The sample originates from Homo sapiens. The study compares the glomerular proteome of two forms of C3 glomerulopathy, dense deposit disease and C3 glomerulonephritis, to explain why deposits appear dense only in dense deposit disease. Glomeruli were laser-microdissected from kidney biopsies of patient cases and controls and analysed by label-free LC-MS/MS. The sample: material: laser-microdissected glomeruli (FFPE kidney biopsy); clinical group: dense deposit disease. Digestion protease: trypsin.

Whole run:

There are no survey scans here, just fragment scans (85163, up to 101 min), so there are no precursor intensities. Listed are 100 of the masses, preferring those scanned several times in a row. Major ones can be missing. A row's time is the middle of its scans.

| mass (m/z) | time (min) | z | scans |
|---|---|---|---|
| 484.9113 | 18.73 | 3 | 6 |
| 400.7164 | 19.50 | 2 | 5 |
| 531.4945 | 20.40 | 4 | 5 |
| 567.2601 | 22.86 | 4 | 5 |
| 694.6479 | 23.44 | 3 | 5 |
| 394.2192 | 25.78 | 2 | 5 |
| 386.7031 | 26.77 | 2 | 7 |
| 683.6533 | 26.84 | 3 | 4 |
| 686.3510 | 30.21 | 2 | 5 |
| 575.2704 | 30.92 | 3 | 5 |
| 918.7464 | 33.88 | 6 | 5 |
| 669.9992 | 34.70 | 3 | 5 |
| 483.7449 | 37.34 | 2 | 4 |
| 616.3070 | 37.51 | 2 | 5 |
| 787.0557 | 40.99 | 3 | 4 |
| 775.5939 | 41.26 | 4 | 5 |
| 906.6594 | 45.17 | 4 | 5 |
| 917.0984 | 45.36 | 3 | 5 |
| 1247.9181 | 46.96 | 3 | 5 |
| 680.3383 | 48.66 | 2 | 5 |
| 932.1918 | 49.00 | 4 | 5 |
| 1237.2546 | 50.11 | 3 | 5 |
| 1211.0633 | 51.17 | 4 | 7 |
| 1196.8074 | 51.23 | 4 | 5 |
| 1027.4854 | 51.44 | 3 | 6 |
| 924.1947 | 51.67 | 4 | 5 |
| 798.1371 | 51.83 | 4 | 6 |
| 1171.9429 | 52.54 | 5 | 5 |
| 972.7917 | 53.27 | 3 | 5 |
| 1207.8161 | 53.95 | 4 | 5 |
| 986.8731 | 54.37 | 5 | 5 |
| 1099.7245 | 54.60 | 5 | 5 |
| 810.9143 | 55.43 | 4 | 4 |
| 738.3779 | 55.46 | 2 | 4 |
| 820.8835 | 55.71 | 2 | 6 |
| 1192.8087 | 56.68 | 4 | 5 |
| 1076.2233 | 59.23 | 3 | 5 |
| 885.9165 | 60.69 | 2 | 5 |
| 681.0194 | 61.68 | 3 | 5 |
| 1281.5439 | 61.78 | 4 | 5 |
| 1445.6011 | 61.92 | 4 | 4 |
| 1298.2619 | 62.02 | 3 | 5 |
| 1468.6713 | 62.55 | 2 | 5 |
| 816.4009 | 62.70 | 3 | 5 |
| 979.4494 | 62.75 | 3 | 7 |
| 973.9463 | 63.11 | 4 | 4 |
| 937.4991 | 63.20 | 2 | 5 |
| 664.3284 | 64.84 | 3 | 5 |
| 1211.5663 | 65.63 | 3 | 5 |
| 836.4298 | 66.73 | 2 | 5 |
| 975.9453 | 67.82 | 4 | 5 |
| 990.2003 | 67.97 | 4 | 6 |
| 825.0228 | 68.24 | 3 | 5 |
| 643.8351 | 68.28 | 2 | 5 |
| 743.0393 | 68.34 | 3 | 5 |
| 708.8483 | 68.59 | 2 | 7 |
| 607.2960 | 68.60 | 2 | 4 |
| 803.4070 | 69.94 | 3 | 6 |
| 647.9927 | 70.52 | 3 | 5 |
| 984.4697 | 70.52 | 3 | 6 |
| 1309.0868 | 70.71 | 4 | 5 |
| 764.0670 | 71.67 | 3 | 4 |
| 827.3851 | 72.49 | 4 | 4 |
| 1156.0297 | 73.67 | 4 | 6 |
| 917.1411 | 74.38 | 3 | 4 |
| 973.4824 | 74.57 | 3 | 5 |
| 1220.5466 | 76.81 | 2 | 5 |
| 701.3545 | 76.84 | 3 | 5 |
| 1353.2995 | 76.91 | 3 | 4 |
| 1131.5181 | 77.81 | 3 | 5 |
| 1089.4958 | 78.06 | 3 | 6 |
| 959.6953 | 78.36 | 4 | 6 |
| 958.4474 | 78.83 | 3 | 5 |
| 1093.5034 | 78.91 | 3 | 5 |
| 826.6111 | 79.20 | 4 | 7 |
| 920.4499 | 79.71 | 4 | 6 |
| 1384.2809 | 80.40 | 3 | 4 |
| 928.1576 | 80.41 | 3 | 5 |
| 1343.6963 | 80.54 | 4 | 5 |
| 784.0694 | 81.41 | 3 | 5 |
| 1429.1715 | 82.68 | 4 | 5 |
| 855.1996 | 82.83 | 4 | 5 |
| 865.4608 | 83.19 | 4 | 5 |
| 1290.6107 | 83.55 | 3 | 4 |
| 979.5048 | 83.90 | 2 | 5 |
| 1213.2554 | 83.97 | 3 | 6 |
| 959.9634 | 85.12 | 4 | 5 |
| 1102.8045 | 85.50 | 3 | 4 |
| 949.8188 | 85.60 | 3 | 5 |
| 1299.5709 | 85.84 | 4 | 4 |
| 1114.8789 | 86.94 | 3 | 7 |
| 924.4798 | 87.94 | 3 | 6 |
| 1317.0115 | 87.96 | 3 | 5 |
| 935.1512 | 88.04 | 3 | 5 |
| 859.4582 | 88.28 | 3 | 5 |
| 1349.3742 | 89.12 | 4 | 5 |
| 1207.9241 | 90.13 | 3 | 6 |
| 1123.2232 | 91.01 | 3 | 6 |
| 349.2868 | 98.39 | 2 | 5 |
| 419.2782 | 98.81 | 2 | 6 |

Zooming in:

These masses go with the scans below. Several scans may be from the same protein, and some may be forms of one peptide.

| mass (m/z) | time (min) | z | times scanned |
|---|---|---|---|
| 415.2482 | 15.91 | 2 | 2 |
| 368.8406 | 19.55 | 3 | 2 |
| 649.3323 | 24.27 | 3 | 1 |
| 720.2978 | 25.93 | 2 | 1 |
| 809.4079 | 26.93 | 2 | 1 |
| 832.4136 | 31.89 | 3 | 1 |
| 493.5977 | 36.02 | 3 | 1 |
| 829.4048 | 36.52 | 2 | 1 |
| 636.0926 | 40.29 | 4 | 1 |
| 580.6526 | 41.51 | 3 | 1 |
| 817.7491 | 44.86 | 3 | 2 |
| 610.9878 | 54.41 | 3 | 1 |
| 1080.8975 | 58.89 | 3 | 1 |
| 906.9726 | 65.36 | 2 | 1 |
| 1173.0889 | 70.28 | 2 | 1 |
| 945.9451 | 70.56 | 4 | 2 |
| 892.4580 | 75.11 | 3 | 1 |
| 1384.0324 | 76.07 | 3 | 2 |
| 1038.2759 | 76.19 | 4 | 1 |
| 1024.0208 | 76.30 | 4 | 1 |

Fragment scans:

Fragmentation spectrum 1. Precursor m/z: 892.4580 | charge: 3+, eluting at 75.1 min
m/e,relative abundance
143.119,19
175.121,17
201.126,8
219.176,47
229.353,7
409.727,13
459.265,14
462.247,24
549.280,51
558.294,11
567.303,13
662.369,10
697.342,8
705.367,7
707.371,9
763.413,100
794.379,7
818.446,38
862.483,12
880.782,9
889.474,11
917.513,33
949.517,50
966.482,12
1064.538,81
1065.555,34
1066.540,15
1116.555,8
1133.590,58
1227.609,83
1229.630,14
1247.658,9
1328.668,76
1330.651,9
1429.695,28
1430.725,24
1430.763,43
Peptide call: STK[Methyl]LTC[Carbamidomethyl]LVTDLTTYDSVTISWTR
Chance of being right: 85%
Peak identities: 175.121 (y1) | 462.247 (y3) | 549.280 (y4) | 662.369 (y5) | 763.413 (y6) | 862.483 (y7) | 949.517 (y8) | 1064.538 (y9) | 1227.609 (y10) | 1328.668 (y11) | 1429.695 (y12) | 1116.555 (y19(2+)) | 705.367 (b6) | 818.446 (b7) | 409.727 (b7(2+)) | 917.513 (b8) | 459.265 (b8(2+)) | 1133.590 (b10) | 567.303 (b10(2+)) | 558.294 (b10-18(2+)) | 1229.630 (b11-17) | 1430.763 (b13-18) | 201.126 (internal-VT)

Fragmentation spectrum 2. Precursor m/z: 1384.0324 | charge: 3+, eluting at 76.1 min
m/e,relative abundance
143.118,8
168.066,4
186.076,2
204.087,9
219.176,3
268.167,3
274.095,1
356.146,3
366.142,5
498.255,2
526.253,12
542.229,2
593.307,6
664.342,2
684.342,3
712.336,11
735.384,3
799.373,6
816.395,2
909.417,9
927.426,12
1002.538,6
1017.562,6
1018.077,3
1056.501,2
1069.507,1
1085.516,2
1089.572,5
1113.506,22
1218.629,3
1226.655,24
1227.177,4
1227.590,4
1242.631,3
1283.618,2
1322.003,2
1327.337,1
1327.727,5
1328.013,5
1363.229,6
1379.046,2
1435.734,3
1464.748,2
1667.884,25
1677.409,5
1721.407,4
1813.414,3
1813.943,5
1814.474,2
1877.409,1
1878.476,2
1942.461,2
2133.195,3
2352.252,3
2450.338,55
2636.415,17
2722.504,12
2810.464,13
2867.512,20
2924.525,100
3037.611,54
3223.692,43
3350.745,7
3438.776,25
Peptide call: [Carbamidomethyl]-LPEEWSQWLGGSSWPGYVRPLPPAAIESPAVAAPAYSR
Chance of being right: 75%
Peak identities: 593.307 (y5) | 664.342 (y6) | 735.384 (y7) | 1002.538 (y10) | 1089.572 (y11) | 1218.629 (y12) | 1667.884 (y17) | 1017.562 (y20(2+)) | 2133.195 (y21) | 2450.338 (y24) | 2636.415 (y25) | 2810.464 (y27) | 2867.512 (y28) | 2924.525 (y29) | 3037.611 (y30) | 3223.692 (y31) | 3438.776 (y33) | 1327.337 (y37(3+)) | 268.167 (b2) | 526.253 (b4) | 712.336 (b5) | 799.373 (b6) | 927.426 (b7) | 1113.506 (b8) | 1283.618 (b10) | 909.417 (b7-18) | 143.118 (a1) | 498.255 (a4) | 684.342 (a5) | 1085.516 (a8) | 356.146 (internal-PEE) | 542.229 (internal-PEEW)

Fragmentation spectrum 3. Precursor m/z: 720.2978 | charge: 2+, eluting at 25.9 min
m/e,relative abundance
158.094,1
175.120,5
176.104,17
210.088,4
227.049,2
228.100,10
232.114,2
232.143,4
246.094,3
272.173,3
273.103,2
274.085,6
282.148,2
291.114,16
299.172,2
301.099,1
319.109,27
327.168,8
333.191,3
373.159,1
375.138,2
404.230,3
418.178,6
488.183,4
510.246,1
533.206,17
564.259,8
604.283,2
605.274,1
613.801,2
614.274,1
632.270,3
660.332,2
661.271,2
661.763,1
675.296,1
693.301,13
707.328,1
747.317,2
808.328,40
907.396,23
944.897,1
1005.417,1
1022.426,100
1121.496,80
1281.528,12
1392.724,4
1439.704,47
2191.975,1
Peptide call: [Carbamidomethyl]-TC[Carbamidomethyl]VDVDEC[Carbamidomethyl]ATGR
Chance of being right: 85%
Peak identities: 175.120 (y1) | 232.143 (y2) | 333.191 (y3) | 404.230 (y4) | 564.259 (y5) | 693.301 (y6) | 808.328 (y7) | 907.396 (y8) | 1022.426 (y9) | 1121.496 (y10) | 1281.528 (y11) | 319.109 (b2) | 418.178 (b3) | 533.206 (b4) | 632.270 (b5) | 158.094 (y1-17) | 675.296 (y6-18) | 301.099 (b2-18) | 291.114 (a2) | 604.283 (a5) | 375.138 (internal-C[Carbamidomethyl]VD)

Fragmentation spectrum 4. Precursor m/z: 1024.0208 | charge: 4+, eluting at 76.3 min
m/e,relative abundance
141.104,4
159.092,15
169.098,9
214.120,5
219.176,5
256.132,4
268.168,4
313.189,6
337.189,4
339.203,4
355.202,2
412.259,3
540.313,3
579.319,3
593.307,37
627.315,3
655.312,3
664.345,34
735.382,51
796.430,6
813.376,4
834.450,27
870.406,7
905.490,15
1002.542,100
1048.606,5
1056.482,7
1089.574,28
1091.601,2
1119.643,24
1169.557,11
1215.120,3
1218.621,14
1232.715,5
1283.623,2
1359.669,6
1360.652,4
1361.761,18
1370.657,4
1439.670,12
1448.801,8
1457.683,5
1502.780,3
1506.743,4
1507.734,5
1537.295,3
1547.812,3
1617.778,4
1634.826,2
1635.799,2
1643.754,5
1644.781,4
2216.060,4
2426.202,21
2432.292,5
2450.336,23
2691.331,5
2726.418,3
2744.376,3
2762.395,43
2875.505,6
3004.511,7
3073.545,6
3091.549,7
Peptide call: LPEEWSQWLGGSSWPGYVRPLPPAAIESPAVAAPAYSR
Chance of being right: 99%
Peak identities: 593.307 (y5) | 664.345 (y6) | 735.382 (y7) | 834.450 (y8) | 905.490 (y9) | 1002.542 (y10) | 1089.574 (y11) | 1218.621 (y12) | 2450.336 (y24) | 655.312 (b5) | 870.406 (b7) | 1056.482 (b8) | 1169.557 (b9) | 1283.623 (b11) | 1370.657 (b12) | 1457.683 (b13) | 1643.754 (b14) | 2216.060 (b19) | 2426.202 (b21) | 2691.331 (b24) | 2762.395 (b25) | 3004.511 (b27) | 3091.549 (b28) | 1439.670 (b13-18) | 2744.376 (b25-18) | 3073.545 (b28-18) | 627.315 (a5) | 141.104 (internal-PA-28) | 169.098 (internal-PA) | 256.132 (internal-SPA) | 268.168 (internal-PAV) | 313.189 (internal-AVAA) | 337.189 (internal-PPAA) | 339.203 (internal-PAVA) | 355.202 (internal-SPAV) | 579.319 (internal-PPAAIE) | 159.092 (Imm-W)

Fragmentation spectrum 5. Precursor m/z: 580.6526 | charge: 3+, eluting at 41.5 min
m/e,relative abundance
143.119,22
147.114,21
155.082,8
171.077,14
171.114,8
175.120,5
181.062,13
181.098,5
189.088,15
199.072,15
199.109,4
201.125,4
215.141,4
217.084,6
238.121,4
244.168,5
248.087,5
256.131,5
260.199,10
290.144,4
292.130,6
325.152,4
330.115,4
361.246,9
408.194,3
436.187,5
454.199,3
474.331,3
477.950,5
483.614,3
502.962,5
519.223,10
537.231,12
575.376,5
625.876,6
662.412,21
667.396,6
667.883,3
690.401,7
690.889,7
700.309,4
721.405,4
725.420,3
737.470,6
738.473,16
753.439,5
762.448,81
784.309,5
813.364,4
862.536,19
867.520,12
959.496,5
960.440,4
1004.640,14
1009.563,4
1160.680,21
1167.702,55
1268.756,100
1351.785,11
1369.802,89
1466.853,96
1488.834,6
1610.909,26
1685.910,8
Peptide call: ESGPTTYK[Methyl]VTSTLTIK
Chance of being right: 90%
Peak identities: 147.114 (y1) | 260.199 (y2) | 361.246 (y3) | 474.331 (y4) | 575.376 (y5) | 662.412 (y6) | 862.536 (y8) | 1004.640 (y9) | 1167.702 (y10) | 1268.756 (y11) | 1369.802 (y12) | 1466.853 (y13) | 762.448 (y14(2+)) | 1610.909 (y15) | 217.084 (b2) | 625.876 (y11-18(2+)) | 1351.785 (y12-18) | 725.420 (y13-17(2+)) | 753.439 (y14-18(2+)) | 199.072 (b2-18) | 454.199 (b5-18) | 959.496 (b9-18) | 189.088 (a2) | 155.082 (internal-GP) | 171.114 (internal-PT-28) | 181.098 (internal-PT-18) | 199.109 (internal-PT) | 201.125 (internal-VT) | 215.141 (internal-TL) | 238.121 (internal-GPT-18) | 256.131 (internal-GPT)

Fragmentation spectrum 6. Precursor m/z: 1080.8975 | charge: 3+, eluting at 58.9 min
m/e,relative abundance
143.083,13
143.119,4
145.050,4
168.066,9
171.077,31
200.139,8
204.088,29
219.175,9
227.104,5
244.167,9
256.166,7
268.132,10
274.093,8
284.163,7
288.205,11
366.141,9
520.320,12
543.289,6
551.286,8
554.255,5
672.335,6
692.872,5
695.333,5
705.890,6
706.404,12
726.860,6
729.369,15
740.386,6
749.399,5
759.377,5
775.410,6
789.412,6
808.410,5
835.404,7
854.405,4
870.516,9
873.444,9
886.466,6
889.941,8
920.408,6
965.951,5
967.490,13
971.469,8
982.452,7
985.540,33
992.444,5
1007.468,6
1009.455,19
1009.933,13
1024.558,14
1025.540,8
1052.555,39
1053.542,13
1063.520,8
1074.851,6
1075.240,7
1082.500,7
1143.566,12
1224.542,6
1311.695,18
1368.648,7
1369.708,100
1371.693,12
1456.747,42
Peptide call: K[Methyl]YTLPPGVDPTQVSSSLSPEGTLTVEAPMPK
Chance of being right: 40%
Peak identities: 244.167 (y2) | 543.289 (y5) | 672.335 (y6) | 1369.708 (y13) | 1456.747 (y14) | 520.320 (b4) | 870.516 (b8) | 985.540 (b9) | 1311.695 (b12) | 705.890 (b13(2+)) | 749.399 (b14(2+)) | 740.386 (b14-18(2+)) | 1075.240 (prec-17(3+))

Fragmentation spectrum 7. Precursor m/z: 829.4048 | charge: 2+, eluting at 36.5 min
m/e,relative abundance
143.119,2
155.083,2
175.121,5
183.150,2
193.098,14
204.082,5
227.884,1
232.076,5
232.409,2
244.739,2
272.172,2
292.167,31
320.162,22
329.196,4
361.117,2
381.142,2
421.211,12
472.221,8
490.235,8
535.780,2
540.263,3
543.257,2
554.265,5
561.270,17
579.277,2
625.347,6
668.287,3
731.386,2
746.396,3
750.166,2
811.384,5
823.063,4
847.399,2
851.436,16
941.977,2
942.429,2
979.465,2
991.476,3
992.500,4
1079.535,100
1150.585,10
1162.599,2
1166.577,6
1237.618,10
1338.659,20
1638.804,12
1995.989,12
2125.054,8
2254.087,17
Peptide call: [Carbamidomethyl]-YVTSAPMPEPQAPGR
Chance of being right: 70%
Peak identities: 175.121 (y1) | 329.196 (y3) | 625.347 (y6) | 851.436 (y8) | 1079.535 (y10) | 540.263 (y10(2+)) | 1150.585 (y11) | 1237.618 (y12) | 1338.659 (y13) | 320.162 (b2) | 421.211 (b3) | 579.277 (b5) | 490.235 (b4-18) | 561.270 (b5-18) | 193.098 (a1) | 292.167 (a2) | 155.083 (internal-PG)

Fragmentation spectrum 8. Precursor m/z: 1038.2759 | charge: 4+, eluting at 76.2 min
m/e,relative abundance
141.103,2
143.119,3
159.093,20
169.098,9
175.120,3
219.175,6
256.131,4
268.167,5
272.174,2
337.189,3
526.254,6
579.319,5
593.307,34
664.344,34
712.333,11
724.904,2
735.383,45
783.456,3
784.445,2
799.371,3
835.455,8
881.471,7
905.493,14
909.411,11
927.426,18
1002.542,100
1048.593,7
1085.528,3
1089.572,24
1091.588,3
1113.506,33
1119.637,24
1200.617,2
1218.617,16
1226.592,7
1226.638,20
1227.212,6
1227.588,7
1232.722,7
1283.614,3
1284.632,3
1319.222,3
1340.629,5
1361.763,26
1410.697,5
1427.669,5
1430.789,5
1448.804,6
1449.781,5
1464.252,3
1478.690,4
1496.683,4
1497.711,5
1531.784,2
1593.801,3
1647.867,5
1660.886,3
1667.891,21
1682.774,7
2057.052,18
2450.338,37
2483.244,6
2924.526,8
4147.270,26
Relative to scan 4, this peptide measures about 57.02 Da heavier. The peaks in common include scan 4's y5, y6, y7, y9, y10, y11, y12 and y24. Moved by the same mass: that scan's b5 to 712.333, b7 to 927.426, b8 to 1113.506, b9 to 1226.592, b11 to 1340.629.
Peptide call: [Carbamidomethyl]-LPEEWSQWLGGSSWPGYVRPLPPAAIESPAVAAPAYSR
Chance of being right: 70%
Peak identities: 175.120 (y1) | 593.307 (y5) | 664.344 (y6) | 735.383 (y7) | 905.493 (y9) | 1002.542 (y10) | 1089.572 (y11) | 1218.617 (y12) | 1667.891 (y17) | 2450.338 (y24) | 2924.526 (y29) | 268.167 (b2) | 526.254 (b4) | 712.333 (b5) | 799.371 (b6) | 927.426 (b7) | 1113.506 (b8) | 1226.592 (b9) | 1283.614 (b10) | 1340.629 (b11) | 1427.669 (b12) | 2483.244 (b21) | 1200.617 (y12-18) | 909.411 (b7-18) | 1496.683 (b13-18) | 1682.774 (b14-18) | 143.119 (a1) | 141.103 (internal-PA-28) | 169.098 (internal-PA) | 256.131 (internal-SPA) | 337.189 (internal-PPAA) | 579.319 (internal-PPAAIE) | 159.093 (Imm-W) | 1227.588 (b9 iso1)

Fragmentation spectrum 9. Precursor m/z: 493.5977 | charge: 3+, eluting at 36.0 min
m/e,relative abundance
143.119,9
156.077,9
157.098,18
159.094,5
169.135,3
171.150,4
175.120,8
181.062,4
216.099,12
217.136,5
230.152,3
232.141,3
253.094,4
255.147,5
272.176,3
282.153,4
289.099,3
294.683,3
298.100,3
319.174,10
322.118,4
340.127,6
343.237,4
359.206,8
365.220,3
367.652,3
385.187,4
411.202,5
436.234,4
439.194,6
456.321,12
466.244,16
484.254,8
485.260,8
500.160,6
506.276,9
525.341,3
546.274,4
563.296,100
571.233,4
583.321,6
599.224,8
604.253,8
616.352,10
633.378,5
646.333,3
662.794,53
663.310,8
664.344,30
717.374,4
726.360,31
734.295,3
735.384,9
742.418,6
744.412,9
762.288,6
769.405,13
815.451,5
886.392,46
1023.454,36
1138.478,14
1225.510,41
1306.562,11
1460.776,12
Peptide call: SK[Methyl]LIC[Carbamidomethyl]QATGFSPR
Chance of being right: 90%
Peak identities: 175.120 (y1) | 272.176 (y2) | 359.206 (y3) | 506.276 (y4) | 563.296 (y5) | 282.153 (y5(2+)) | 664.344 (y6) | 735.384 (y7) | 230.152 (b2) | 343.237 (b3) | 456.321 (b4) | 616.352 (b5) | 744.412 (b6) | 815.451 (b7) | 255.147 (y2-17) | 546.274 (y5-17) | 646.333 (y6-18) | 717.374 (y7-18)

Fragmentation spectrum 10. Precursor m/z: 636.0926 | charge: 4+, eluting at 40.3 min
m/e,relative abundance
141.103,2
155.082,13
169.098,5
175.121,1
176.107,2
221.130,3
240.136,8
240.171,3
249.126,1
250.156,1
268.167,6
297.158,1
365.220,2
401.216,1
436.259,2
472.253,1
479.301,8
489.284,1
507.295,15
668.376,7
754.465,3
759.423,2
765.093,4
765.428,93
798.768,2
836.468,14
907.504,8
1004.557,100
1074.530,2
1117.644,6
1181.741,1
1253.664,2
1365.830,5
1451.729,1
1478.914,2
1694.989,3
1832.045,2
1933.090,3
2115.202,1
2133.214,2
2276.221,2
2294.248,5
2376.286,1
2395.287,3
Peptide call: FTC[Carbamidomethyl]TVTHTDLPSPLK[Methyl]QTISRPK
Chance of being right: 15%
Competing matches: FTC[Carbamidomethyl]TVTHTDLPSPLKQTISRPK[Methyl], probability 10%
Peak identities for the leading candidate: 1181.741 (y10) | 1365.830 (y12) | 1478.914 (y13) | 1694.989 (y15) | 1832.045 (y16) | 1933.090 (y17) | 2133.214 (y19) | 765.093 (y20(3+)) | 798.768 (y21(3+)) | 249.126 (b2) | 2115.202 (y19-18) | 2276.221 (y20-17) | 2376.286 (y21-18) | 221.130 (a2)

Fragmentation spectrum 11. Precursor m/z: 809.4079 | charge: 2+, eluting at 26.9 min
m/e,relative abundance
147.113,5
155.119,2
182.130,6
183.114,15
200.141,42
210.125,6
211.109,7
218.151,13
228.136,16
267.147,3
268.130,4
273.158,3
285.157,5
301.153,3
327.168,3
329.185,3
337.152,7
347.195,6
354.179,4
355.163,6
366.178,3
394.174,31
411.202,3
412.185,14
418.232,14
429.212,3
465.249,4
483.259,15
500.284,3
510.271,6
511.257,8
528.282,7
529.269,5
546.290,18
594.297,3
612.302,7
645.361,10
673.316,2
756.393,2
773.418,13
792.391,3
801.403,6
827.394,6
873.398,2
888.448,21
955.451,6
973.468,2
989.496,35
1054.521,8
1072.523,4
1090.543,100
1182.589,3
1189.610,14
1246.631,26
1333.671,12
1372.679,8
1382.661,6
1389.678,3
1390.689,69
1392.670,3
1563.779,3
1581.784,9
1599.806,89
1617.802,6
Peptide call: QVGSGVTTDQVQAEAK
Chance of being right: 99%
Peak identities: 147.113 (y1) | 218.151 (y2) | 347.195 (y3) | 418.232 (y4) | 546.290 (y5) | 645.361 (y6) | 773.418 (y7) | 888.448 (y8) | 989.496 (y9) | 1090.543 (y10) | 1189.610 (y11) | 1246.631 (y12) | 1333.671 (y13) | 1390.689 (y14) | 228.136 (b2) | 285.157 (b3) | 429.212 (b5) | 528.282 (b6) | 973.468 (b10) | 329.185 (y3-18) | 529.269 (y5-17) | 756.393 (y7-17) | 1372.679 (y14-18) | 210.125 (b2-18) | 211.109 (b2-17) | 267.147 (b3-18) | 268.130 (b3-17) | 354.179 (b4-18) | 355.163 (b4-17) | 411.202 (b5-18) | 412.185 (b5-17) | 510.271 (b6-18) | 511.257 (b6-17) | 612.302 (b7-17) | 827.394 (b9-18) | 955.451 (b10-18) | 1054.521 (b11-18) | 1182.589 (b12-18) | 1382.661 (b14-18) | 200.141 (a2) | 500.284 (a6) | 301.153 (internal-VGSG)

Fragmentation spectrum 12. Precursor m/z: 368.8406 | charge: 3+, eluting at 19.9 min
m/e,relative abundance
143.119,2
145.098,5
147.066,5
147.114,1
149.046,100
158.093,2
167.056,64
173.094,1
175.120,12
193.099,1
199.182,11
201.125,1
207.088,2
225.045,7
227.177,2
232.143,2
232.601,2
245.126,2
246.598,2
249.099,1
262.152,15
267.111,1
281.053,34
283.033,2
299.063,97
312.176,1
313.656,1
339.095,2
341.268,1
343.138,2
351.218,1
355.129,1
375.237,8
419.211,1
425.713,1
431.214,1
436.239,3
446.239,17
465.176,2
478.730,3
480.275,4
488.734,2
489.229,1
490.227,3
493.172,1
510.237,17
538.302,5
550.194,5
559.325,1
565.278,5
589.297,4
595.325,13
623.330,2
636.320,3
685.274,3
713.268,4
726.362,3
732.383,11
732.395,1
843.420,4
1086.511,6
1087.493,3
Peptide call: QDEHGYISR
Chance of being right: 99%
Peak identities: 175.120 (y1) | 262.152 (y2) | 375.237 (y3) | 538.302 (y4) | 595.325 (y5) | 732.383 (y6) | 431.214 (y7(2+)) | 488.734 (y8(2+)) | 158.093 (y1-17) | 245.126 (y2-17) | 843.420 (y7-18) | 355.129 (b3-18) | 493.172 (b4-17) | 246.598 (b4-18(2+)) | 550.194 (b5-17)

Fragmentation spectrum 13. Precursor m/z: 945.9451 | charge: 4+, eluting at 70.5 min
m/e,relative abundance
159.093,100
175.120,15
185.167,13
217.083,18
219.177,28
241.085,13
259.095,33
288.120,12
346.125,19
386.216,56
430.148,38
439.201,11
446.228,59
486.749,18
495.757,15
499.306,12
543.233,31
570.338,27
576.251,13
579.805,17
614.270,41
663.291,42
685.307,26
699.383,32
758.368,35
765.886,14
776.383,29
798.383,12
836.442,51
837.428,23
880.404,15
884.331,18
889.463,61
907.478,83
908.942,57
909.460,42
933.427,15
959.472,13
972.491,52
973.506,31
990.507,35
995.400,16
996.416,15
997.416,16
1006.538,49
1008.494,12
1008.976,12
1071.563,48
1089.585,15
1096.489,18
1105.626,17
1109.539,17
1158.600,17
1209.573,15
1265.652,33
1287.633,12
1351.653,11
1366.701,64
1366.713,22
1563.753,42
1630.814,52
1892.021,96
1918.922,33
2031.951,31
Peptide call: [Carbamidomethyl]-YFAHSILTVSEEEWNTGETYTC[Carbamidomethyl]VVAHEALPNR
Chance of being right: 55%
Competing matches: YFAH[Carbamidomethyl]SILTVSEEEWNTGETYTC[Carbamidomethyl]VVAHEALPNR, probability 10%
Peak identities for the leading candidate: 175.120 (y1) | 386.216 (y3) | 499.306 (y4) | 570.338 (y5) | 699.383 (y6) | 836.442 (y7) | 907.478 (y8) | 1006.538 (y9) | 1105.626 (y10) | 1265.652 (y11) | 1366.701 (y12) | 1630.814 (y14) | 908.942 (y16(2+)) | 959.472 (y17(2+)) | 2031.951 (y18) | 1109.539 (y19(2+)) | 439.201 (b3) | 576.251 (b4) | 663.291 (b5) | 776.383 (b6) | 889.463 (b7) | 990.507 (b8) | 495.757 (b8(2+)) | 1089.585 (b9) | 1563.753 (b13) | 758.368 (b6-18) | 972.491 (b8-18) | 486.749 (b8-18(2+)) | 1071.563 (b9-18) | 1158.600 (b10-18) | 579.805 (b10-18(2+)) | 1287.633 (b11-18) | 217.083 (internal-SE) | 241.085 (internal-EE-18) | 259.095 (internal-EE) | 288.120 (internal-TGE) | 346.125 (internal-SEE) | 159.093 (Imm-W)

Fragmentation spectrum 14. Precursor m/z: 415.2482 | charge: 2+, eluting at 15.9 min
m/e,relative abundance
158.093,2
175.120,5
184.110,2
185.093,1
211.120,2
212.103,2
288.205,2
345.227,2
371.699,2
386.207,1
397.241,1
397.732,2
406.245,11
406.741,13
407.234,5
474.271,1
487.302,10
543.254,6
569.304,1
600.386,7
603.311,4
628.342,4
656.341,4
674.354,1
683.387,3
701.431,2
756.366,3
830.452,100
Peptide call: QTISRPK
Chance of being right: 99%
Peak identities: 487.302 (y4) | 600.386 (y5) | 701.431 (y6) | 683.387 (b6) | 212.103 (b2-18) | 569.304 (b5-17) | 406.245 (prec-18(2+)) | 406.741 (prec-17(2+))

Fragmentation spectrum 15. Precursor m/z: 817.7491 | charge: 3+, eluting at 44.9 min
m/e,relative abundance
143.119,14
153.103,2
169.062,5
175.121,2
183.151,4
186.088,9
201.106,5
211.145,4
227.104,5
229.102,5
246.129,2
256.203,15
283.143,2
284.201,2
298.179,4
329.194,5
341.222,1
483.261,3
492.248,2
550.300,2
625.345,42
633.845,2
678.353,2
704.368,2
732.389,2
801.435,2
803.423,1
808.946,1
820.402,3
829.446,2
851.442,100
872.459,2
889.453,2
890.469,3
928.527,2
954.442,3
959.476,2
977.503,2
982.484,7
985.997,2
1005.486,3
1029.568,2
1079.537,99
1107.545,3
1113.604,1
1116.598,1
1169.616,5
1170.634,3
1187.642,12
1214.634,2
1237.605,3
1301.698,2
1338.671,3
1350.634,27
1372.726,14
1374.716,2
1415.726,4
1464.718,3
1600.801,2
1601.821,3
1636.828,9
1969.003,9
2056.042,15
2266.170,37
Peptide call: GQPLSPEK[Methyl]YVTSAPMPEPQAPGR
Chance of being right: 75%
Competing matches: GQPLSPE[Methyl]KYVTSAPMPEPQAPGR, probability 15%
Peak identities for the leading candidate: 175.121 (y1) | 329.194 (y3) | 625.345 (y6) | 851.442 (y8) | 982.484 (y9) | 1079.537 (y10) | 1237.605 (y12) | 1338.671 (y13) | 1969.003 (y18) | 2056.042 (y19) | 2266.170 (y21) | 186.088 (b2) | 283.143 (b3) | 483.261 (b5) | 1113.604 (b10) | 1214.634 (b11) | 1301.698 (b12) | 1372.726 (b13) | 1600.801 (b15) | 169.062 (b2-17) | 678.353 (b13-17(2+)) | 183.151 (internal-PL-28) | 201.106 (internal-PM-28) | 211.145 (internal-PL) | 227.104 (internal-PE) | 229.102 (internal-PM) | 298.179 (internal-PLS)

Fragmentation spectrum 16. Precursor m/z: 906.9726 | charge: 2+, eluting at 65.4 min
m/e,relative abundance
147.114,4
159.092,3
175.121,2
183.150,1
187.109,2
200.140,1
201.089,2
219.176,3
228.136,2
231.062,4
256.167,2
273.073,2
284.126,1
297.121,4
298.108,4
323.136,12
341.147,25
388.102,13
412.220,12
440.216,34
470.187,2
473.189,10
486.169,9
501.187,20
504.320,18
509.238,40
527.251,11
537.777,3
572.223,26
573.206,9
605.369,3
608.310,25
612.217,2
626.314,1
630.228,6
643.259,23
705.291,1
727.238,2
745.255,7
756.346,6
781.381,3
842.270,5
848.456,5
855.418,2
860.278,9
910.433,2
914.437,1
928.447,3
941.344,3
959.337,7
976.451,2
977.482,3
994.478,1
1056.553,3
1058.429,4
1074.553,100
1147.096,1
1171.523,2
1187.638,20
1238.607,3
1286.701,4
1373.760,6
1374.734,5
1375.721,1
Peptide call: [Gln->pyro-Glu]-QTQVSVLPEGGETPLFK
Chance of being right: 99%
Peak identities: 147.114 (y1) | 504.320 (y4) | 605.369 (y5) | 848.456 (y8) | 1074.553 (y10) | 537.777 (y10(2+)) | 1187.638 (y11) | 1286.701 (y12) | 341.147 (b3) | 440.216 (b4) | 527.251 (b5) | 626.314 (b6) | 1056.553 (y10-18) | 323.136 (b3-18) | 509.238 (b5-18) | 608.310 (b6-18) | 412.220 (a4) | 187.109 (internal-VS) | 200.140 (internal-QV-28) | 228.136 (internal-QV) | 284.126 (internal-PEG) | 470.187 (internal-PEGGE)

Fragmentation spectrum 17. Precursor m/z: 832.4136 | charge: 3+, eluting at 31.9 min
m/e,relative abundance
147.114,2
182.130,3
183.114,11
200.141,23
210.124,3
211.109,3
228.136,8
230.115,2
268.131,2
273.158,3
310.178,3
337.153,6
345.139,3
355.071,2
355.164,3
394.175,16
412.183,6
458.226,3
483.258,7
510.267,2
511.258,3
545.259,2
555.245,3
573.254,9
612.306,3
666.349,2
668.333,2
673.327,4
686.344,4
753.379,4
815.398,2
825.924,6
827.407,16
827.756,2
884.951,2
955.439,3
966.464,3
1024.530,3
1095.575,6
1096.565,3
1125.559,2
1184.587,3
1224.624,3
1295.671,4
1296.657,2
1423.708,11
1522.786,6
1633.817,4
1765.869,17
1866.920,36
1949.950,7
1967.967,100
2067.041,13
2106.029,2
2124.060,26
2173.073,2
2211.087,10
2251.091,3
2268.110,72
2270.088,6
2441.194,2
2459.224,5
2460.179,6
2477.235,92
Against scan 11, this peptide measures about 877.42 Da heavier. Shared peaks include that scan's b2 and y1. Shifted by that mass: that scan's y2 to 1095.575 (y10 here), y3 to 1224.624 (y11 here), y5 to 1423.708 (y13 here), y6 to 1522.786 (y14 here), y8 to 1765.869 (y16 here).
Peptide call: QVGSGVTTDQVQAEAK[Methyl]ESGPTTYK
Chance of being right: 75%
Competing matches: QVGSGVTTDQVQAEAKE[Methyl]SGPTTYK, probability 15%
Peak identities for the leading candidate: 147.114 (y1) | 310.178 (y2) | 666.349 (y6) | 753.379 (y7) | 1024.530 (y9) | 1095.575 (y10) | 1224.624 (y11) | 1423.708 (y13) | 1522.786 (y14) | 825.924 (y15(2+)) | 1765.869 (y16) | 1866.920 (y17) | 1967.967 (y18) | 2067.041 (y19) | 2124.060 (y20) | 2211.087 (y21) | 2268.110 (y22) | 228.136 (b2) | 1633.817 (y15-17) | 1949.950 (y18-18) | 2106.029 (y20-18) | 2251.091 (y22-17) | 1125.559 (y22-18(2+)) | 210.124 (b2-18) | 211.109 (b2-17) | 268.131 (b3-17) | 355.164 (b4-17) | 412.183 (b5-17) | 510.267 (b6-18) | 511.258 (b6-17) | 612.306 (b7-17) | 200.141 (a2) | 345.139 (internal-TDQ)

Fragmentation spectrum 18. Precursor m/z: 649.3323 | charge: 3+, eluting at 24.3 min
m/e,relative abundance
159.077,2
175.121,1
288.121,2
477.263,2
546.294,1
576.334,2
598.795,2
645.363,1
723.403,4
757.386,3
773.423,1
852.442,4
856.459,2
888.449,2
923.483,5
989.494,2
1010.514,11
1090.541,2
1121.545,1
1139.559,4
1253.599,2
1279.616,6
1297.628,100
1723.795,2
Peptide call: EGK[Methyl]QVGSGVTTDQVQAEAK
Chance of being right: 30%
Competing matches: E[Methyl]GKQVGSGVTTDQVQAEAK, probability 5%
Peak identities for the leading candidate: 546.294 (y5) | 645.363 (y6) | 773.423 (y7) | 888.449 (y8) | 989.494 (y9) | 1090.541 (y10) | 757.386 (b8) | 856.459 (b9) | 159.077 (a2)

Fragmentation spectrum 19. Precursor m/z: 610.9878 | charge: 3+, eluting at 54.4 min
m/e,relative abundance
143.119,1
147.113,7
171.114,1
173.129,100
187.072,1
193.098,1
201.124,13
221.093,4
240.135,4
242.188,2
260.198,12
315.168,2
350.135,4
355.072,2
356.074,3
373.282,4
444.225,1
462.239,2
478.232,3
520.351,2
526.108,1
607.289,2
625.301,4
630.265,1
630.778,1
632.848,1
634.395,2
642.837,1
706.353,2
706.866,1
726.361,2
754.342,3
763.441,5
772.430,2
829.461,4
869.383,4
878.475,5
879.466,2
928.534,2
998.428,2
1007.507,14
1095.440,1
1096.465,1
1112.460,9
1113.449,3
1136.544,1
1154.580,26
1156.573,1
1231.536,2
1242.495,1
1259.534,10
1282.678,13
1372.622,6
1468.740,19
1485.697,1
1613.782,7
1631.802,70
Peptide call: no peptide assigned

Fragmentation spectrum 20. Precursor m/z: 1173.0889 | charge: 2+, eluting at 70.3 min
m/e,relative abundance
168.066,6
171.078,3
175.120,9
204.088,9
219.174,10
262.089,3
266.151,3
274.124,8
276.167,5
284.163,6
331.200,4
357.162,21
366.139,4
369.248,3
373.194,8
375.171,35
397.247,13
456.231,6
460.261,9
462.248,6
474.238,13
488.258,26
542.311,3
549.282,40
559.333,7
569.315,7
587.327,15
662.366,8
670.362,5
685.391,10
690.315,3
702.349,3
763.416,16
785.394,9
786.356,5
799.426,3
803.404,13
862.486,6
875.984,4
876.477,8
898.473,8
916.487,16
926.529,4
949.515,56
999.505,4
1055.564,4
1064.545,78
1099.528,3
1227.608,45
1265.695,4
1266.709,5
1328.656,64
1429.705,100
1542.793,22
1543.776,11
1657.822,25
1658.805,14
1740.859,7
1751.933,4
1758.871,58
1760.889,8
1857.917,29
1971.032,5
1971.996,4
Compared with scan 1, the neutral mass is about 330.19 Da lighter. Recurring here: scan 1's y5, y6, y7, y8, y9, y10, y11 and y12. Moved by the same mass: that scan's b6 to 375.171 (b3 here), b7 to 488.258 (b4 here), b8 to 587.327 (b5 here), b10 to 803.404 (b7 here).
Peptide call: LTC[Carbamidomethyl]LVTDLTTYDSVTISWTR
Chance of being right: 99%
Peak identities: 175.120 (y1) | 276.167 (y2) | 462.248 (y3) | 549.282 (y4) | 662.366 (y5) | 763.416 (y6) | 862.486 (y7) | 949.515 (y8) | 1064.545 (y9) | 1227.608 (y10) | 1328.656 (y11) | 1429.705 (y12) | 1542.793 (y13) | 1657.822 (y14) | 1758.871 (y15) | 1971.032 (y17) | 375.171 (b3) | 488.258 (b4) | 587.327 (b5) | 803.404 (b7) | 916.487 (b8) | 1740.859 (y15-18) | 357.162 (b3-18) | 569.315 (b5-18) | 670.362 (b6-18) | 785.394 (b7-18) | 898.473 (b8-18) | 460.261 (a4) | 559.333 (a5) | 262.089 (internal-TC[Carbamidomethyl]) | 274.124 (internal-C[Carbamidomethyl]L) | 373.194 (internal-C[Carbamidomethyl]LV) | 474.238 (internal-TC[Carbamidomethyl]LV)

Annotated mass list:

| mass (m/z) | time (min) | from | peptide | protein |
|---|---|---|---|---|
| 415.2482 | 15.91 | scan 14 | QTISRPK | IGHM (or a close relative) |
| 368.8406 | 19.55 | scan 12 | QDEHGYISR | HSPB1 |
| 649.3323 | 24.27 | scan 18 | EGK[Methyl]QVGSGVTTDQVQAEAK (only a guess) | IGHM (or a close relative), if the peptide is right |
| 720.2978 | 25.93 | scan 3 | [Carbamidomethyl]-TC[Carbamidomethyl]VDVDEC[Carbamidomethyl]ATGR | NPNT |
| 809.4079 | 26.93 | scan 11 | QVGSGVTTDQVQAEAK | IGHM (or a close relative) |
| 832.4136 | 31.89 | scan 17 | QVGSGVTTDQVQAEAK[Methyl]ESGPTTYK (site uncertain) | IGHM (or a close relative) |
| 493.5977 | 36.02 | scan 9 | SK[Methyl]LIC[Carbamidomethyl]QATGFSPR | IGHM (or a close relative) |
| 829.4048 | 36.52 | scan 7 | [Carbamidomethyl]-YVTSAPMPEPQAPGR (uncertain) | IGHM (or a close relative), if the peptide is right |
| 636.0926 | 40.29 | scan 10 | FTC[Carbamidomethyl]TVTHTDLPSPLK[Methyl]QTISRPK (only a guess) | IGHM (or a close relative), if the peptide is right |
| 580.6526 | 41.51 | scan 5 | ESGPTTYK[Methyl]VTSTLTIK | IGHM (or a close relative) |
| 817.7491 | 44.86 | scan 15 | GQPLSPEK[Methyl]YVTSAPMPEPQAPGR (site uncertain) | IGHM |
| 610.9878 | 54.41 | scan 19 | unknown | - |
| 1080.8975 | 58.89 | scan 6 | K[Methyl]YTLPPGVDPTQVSSSLSPEGTLTVEAPMPK (only a guess) | HSPB1, if the peptide is right |
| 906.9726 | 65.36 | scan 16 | [Gln->pyro-Glu]-QTQVSVLPEGGETPLFK | GSN |
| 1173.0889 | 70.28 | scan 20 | LTC[Carbamidomethyl]LVTDLTTYDSVTISWTR | IGHM (or a close relative) |
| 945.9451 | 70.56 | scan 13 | [Carbamidomethyl]-YFAHSILTVSEEEWNTGETYTC[Carbamidomethyl]VVAHEALPNR (uncertain) | IGHM, if the peptide is right |
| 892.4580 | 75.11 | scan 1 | STK[Methyl]LTC[Carbamidomethyl]LVTDLTTYDSVTISWTR | IGHM (or a close relative) |
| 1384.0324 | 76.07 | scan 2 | [Carbamidomethyl]-LPEEWSQWLGGSSWPGYVRPLPPAAIESPAVAAPAYSR (uncertain) | HSPB1, if the peptide is right |
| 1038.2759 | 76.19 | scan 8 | [Carbamidomethyl]-LPEEWSQWLGGSSWPGYVRPLPPAAIESPAVAAPAYSR (uncertain) | HSPB1, if the peptide is right |
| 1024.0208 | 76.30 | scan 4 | LPEEWSQWLGGSSWPGYVRPLPPAAIESPAVAAPAYSR | HSPB1 |

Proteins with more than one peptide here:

- Scans 1, 5, 9, 11, 14, 15, 17 and 20: 8 peptides of Immunoglobulin heavy constant mu (IGHM, P01871). These scans cover residues 130-142, 154-185, 239-261, 316-322 and 369-391 of its 474 residues. 7 of the peptides could also come from a close relative. Scans 7, 10, 13 and 18 may belong here too.
- Scans 4 and 12: 2 peptides of Heat shock protein beta-1 (HSPB1, P04792). These scans cover residues 38-75 and 128-136 of its 205 residues. Scans 2, 6 and 8 may belong here too.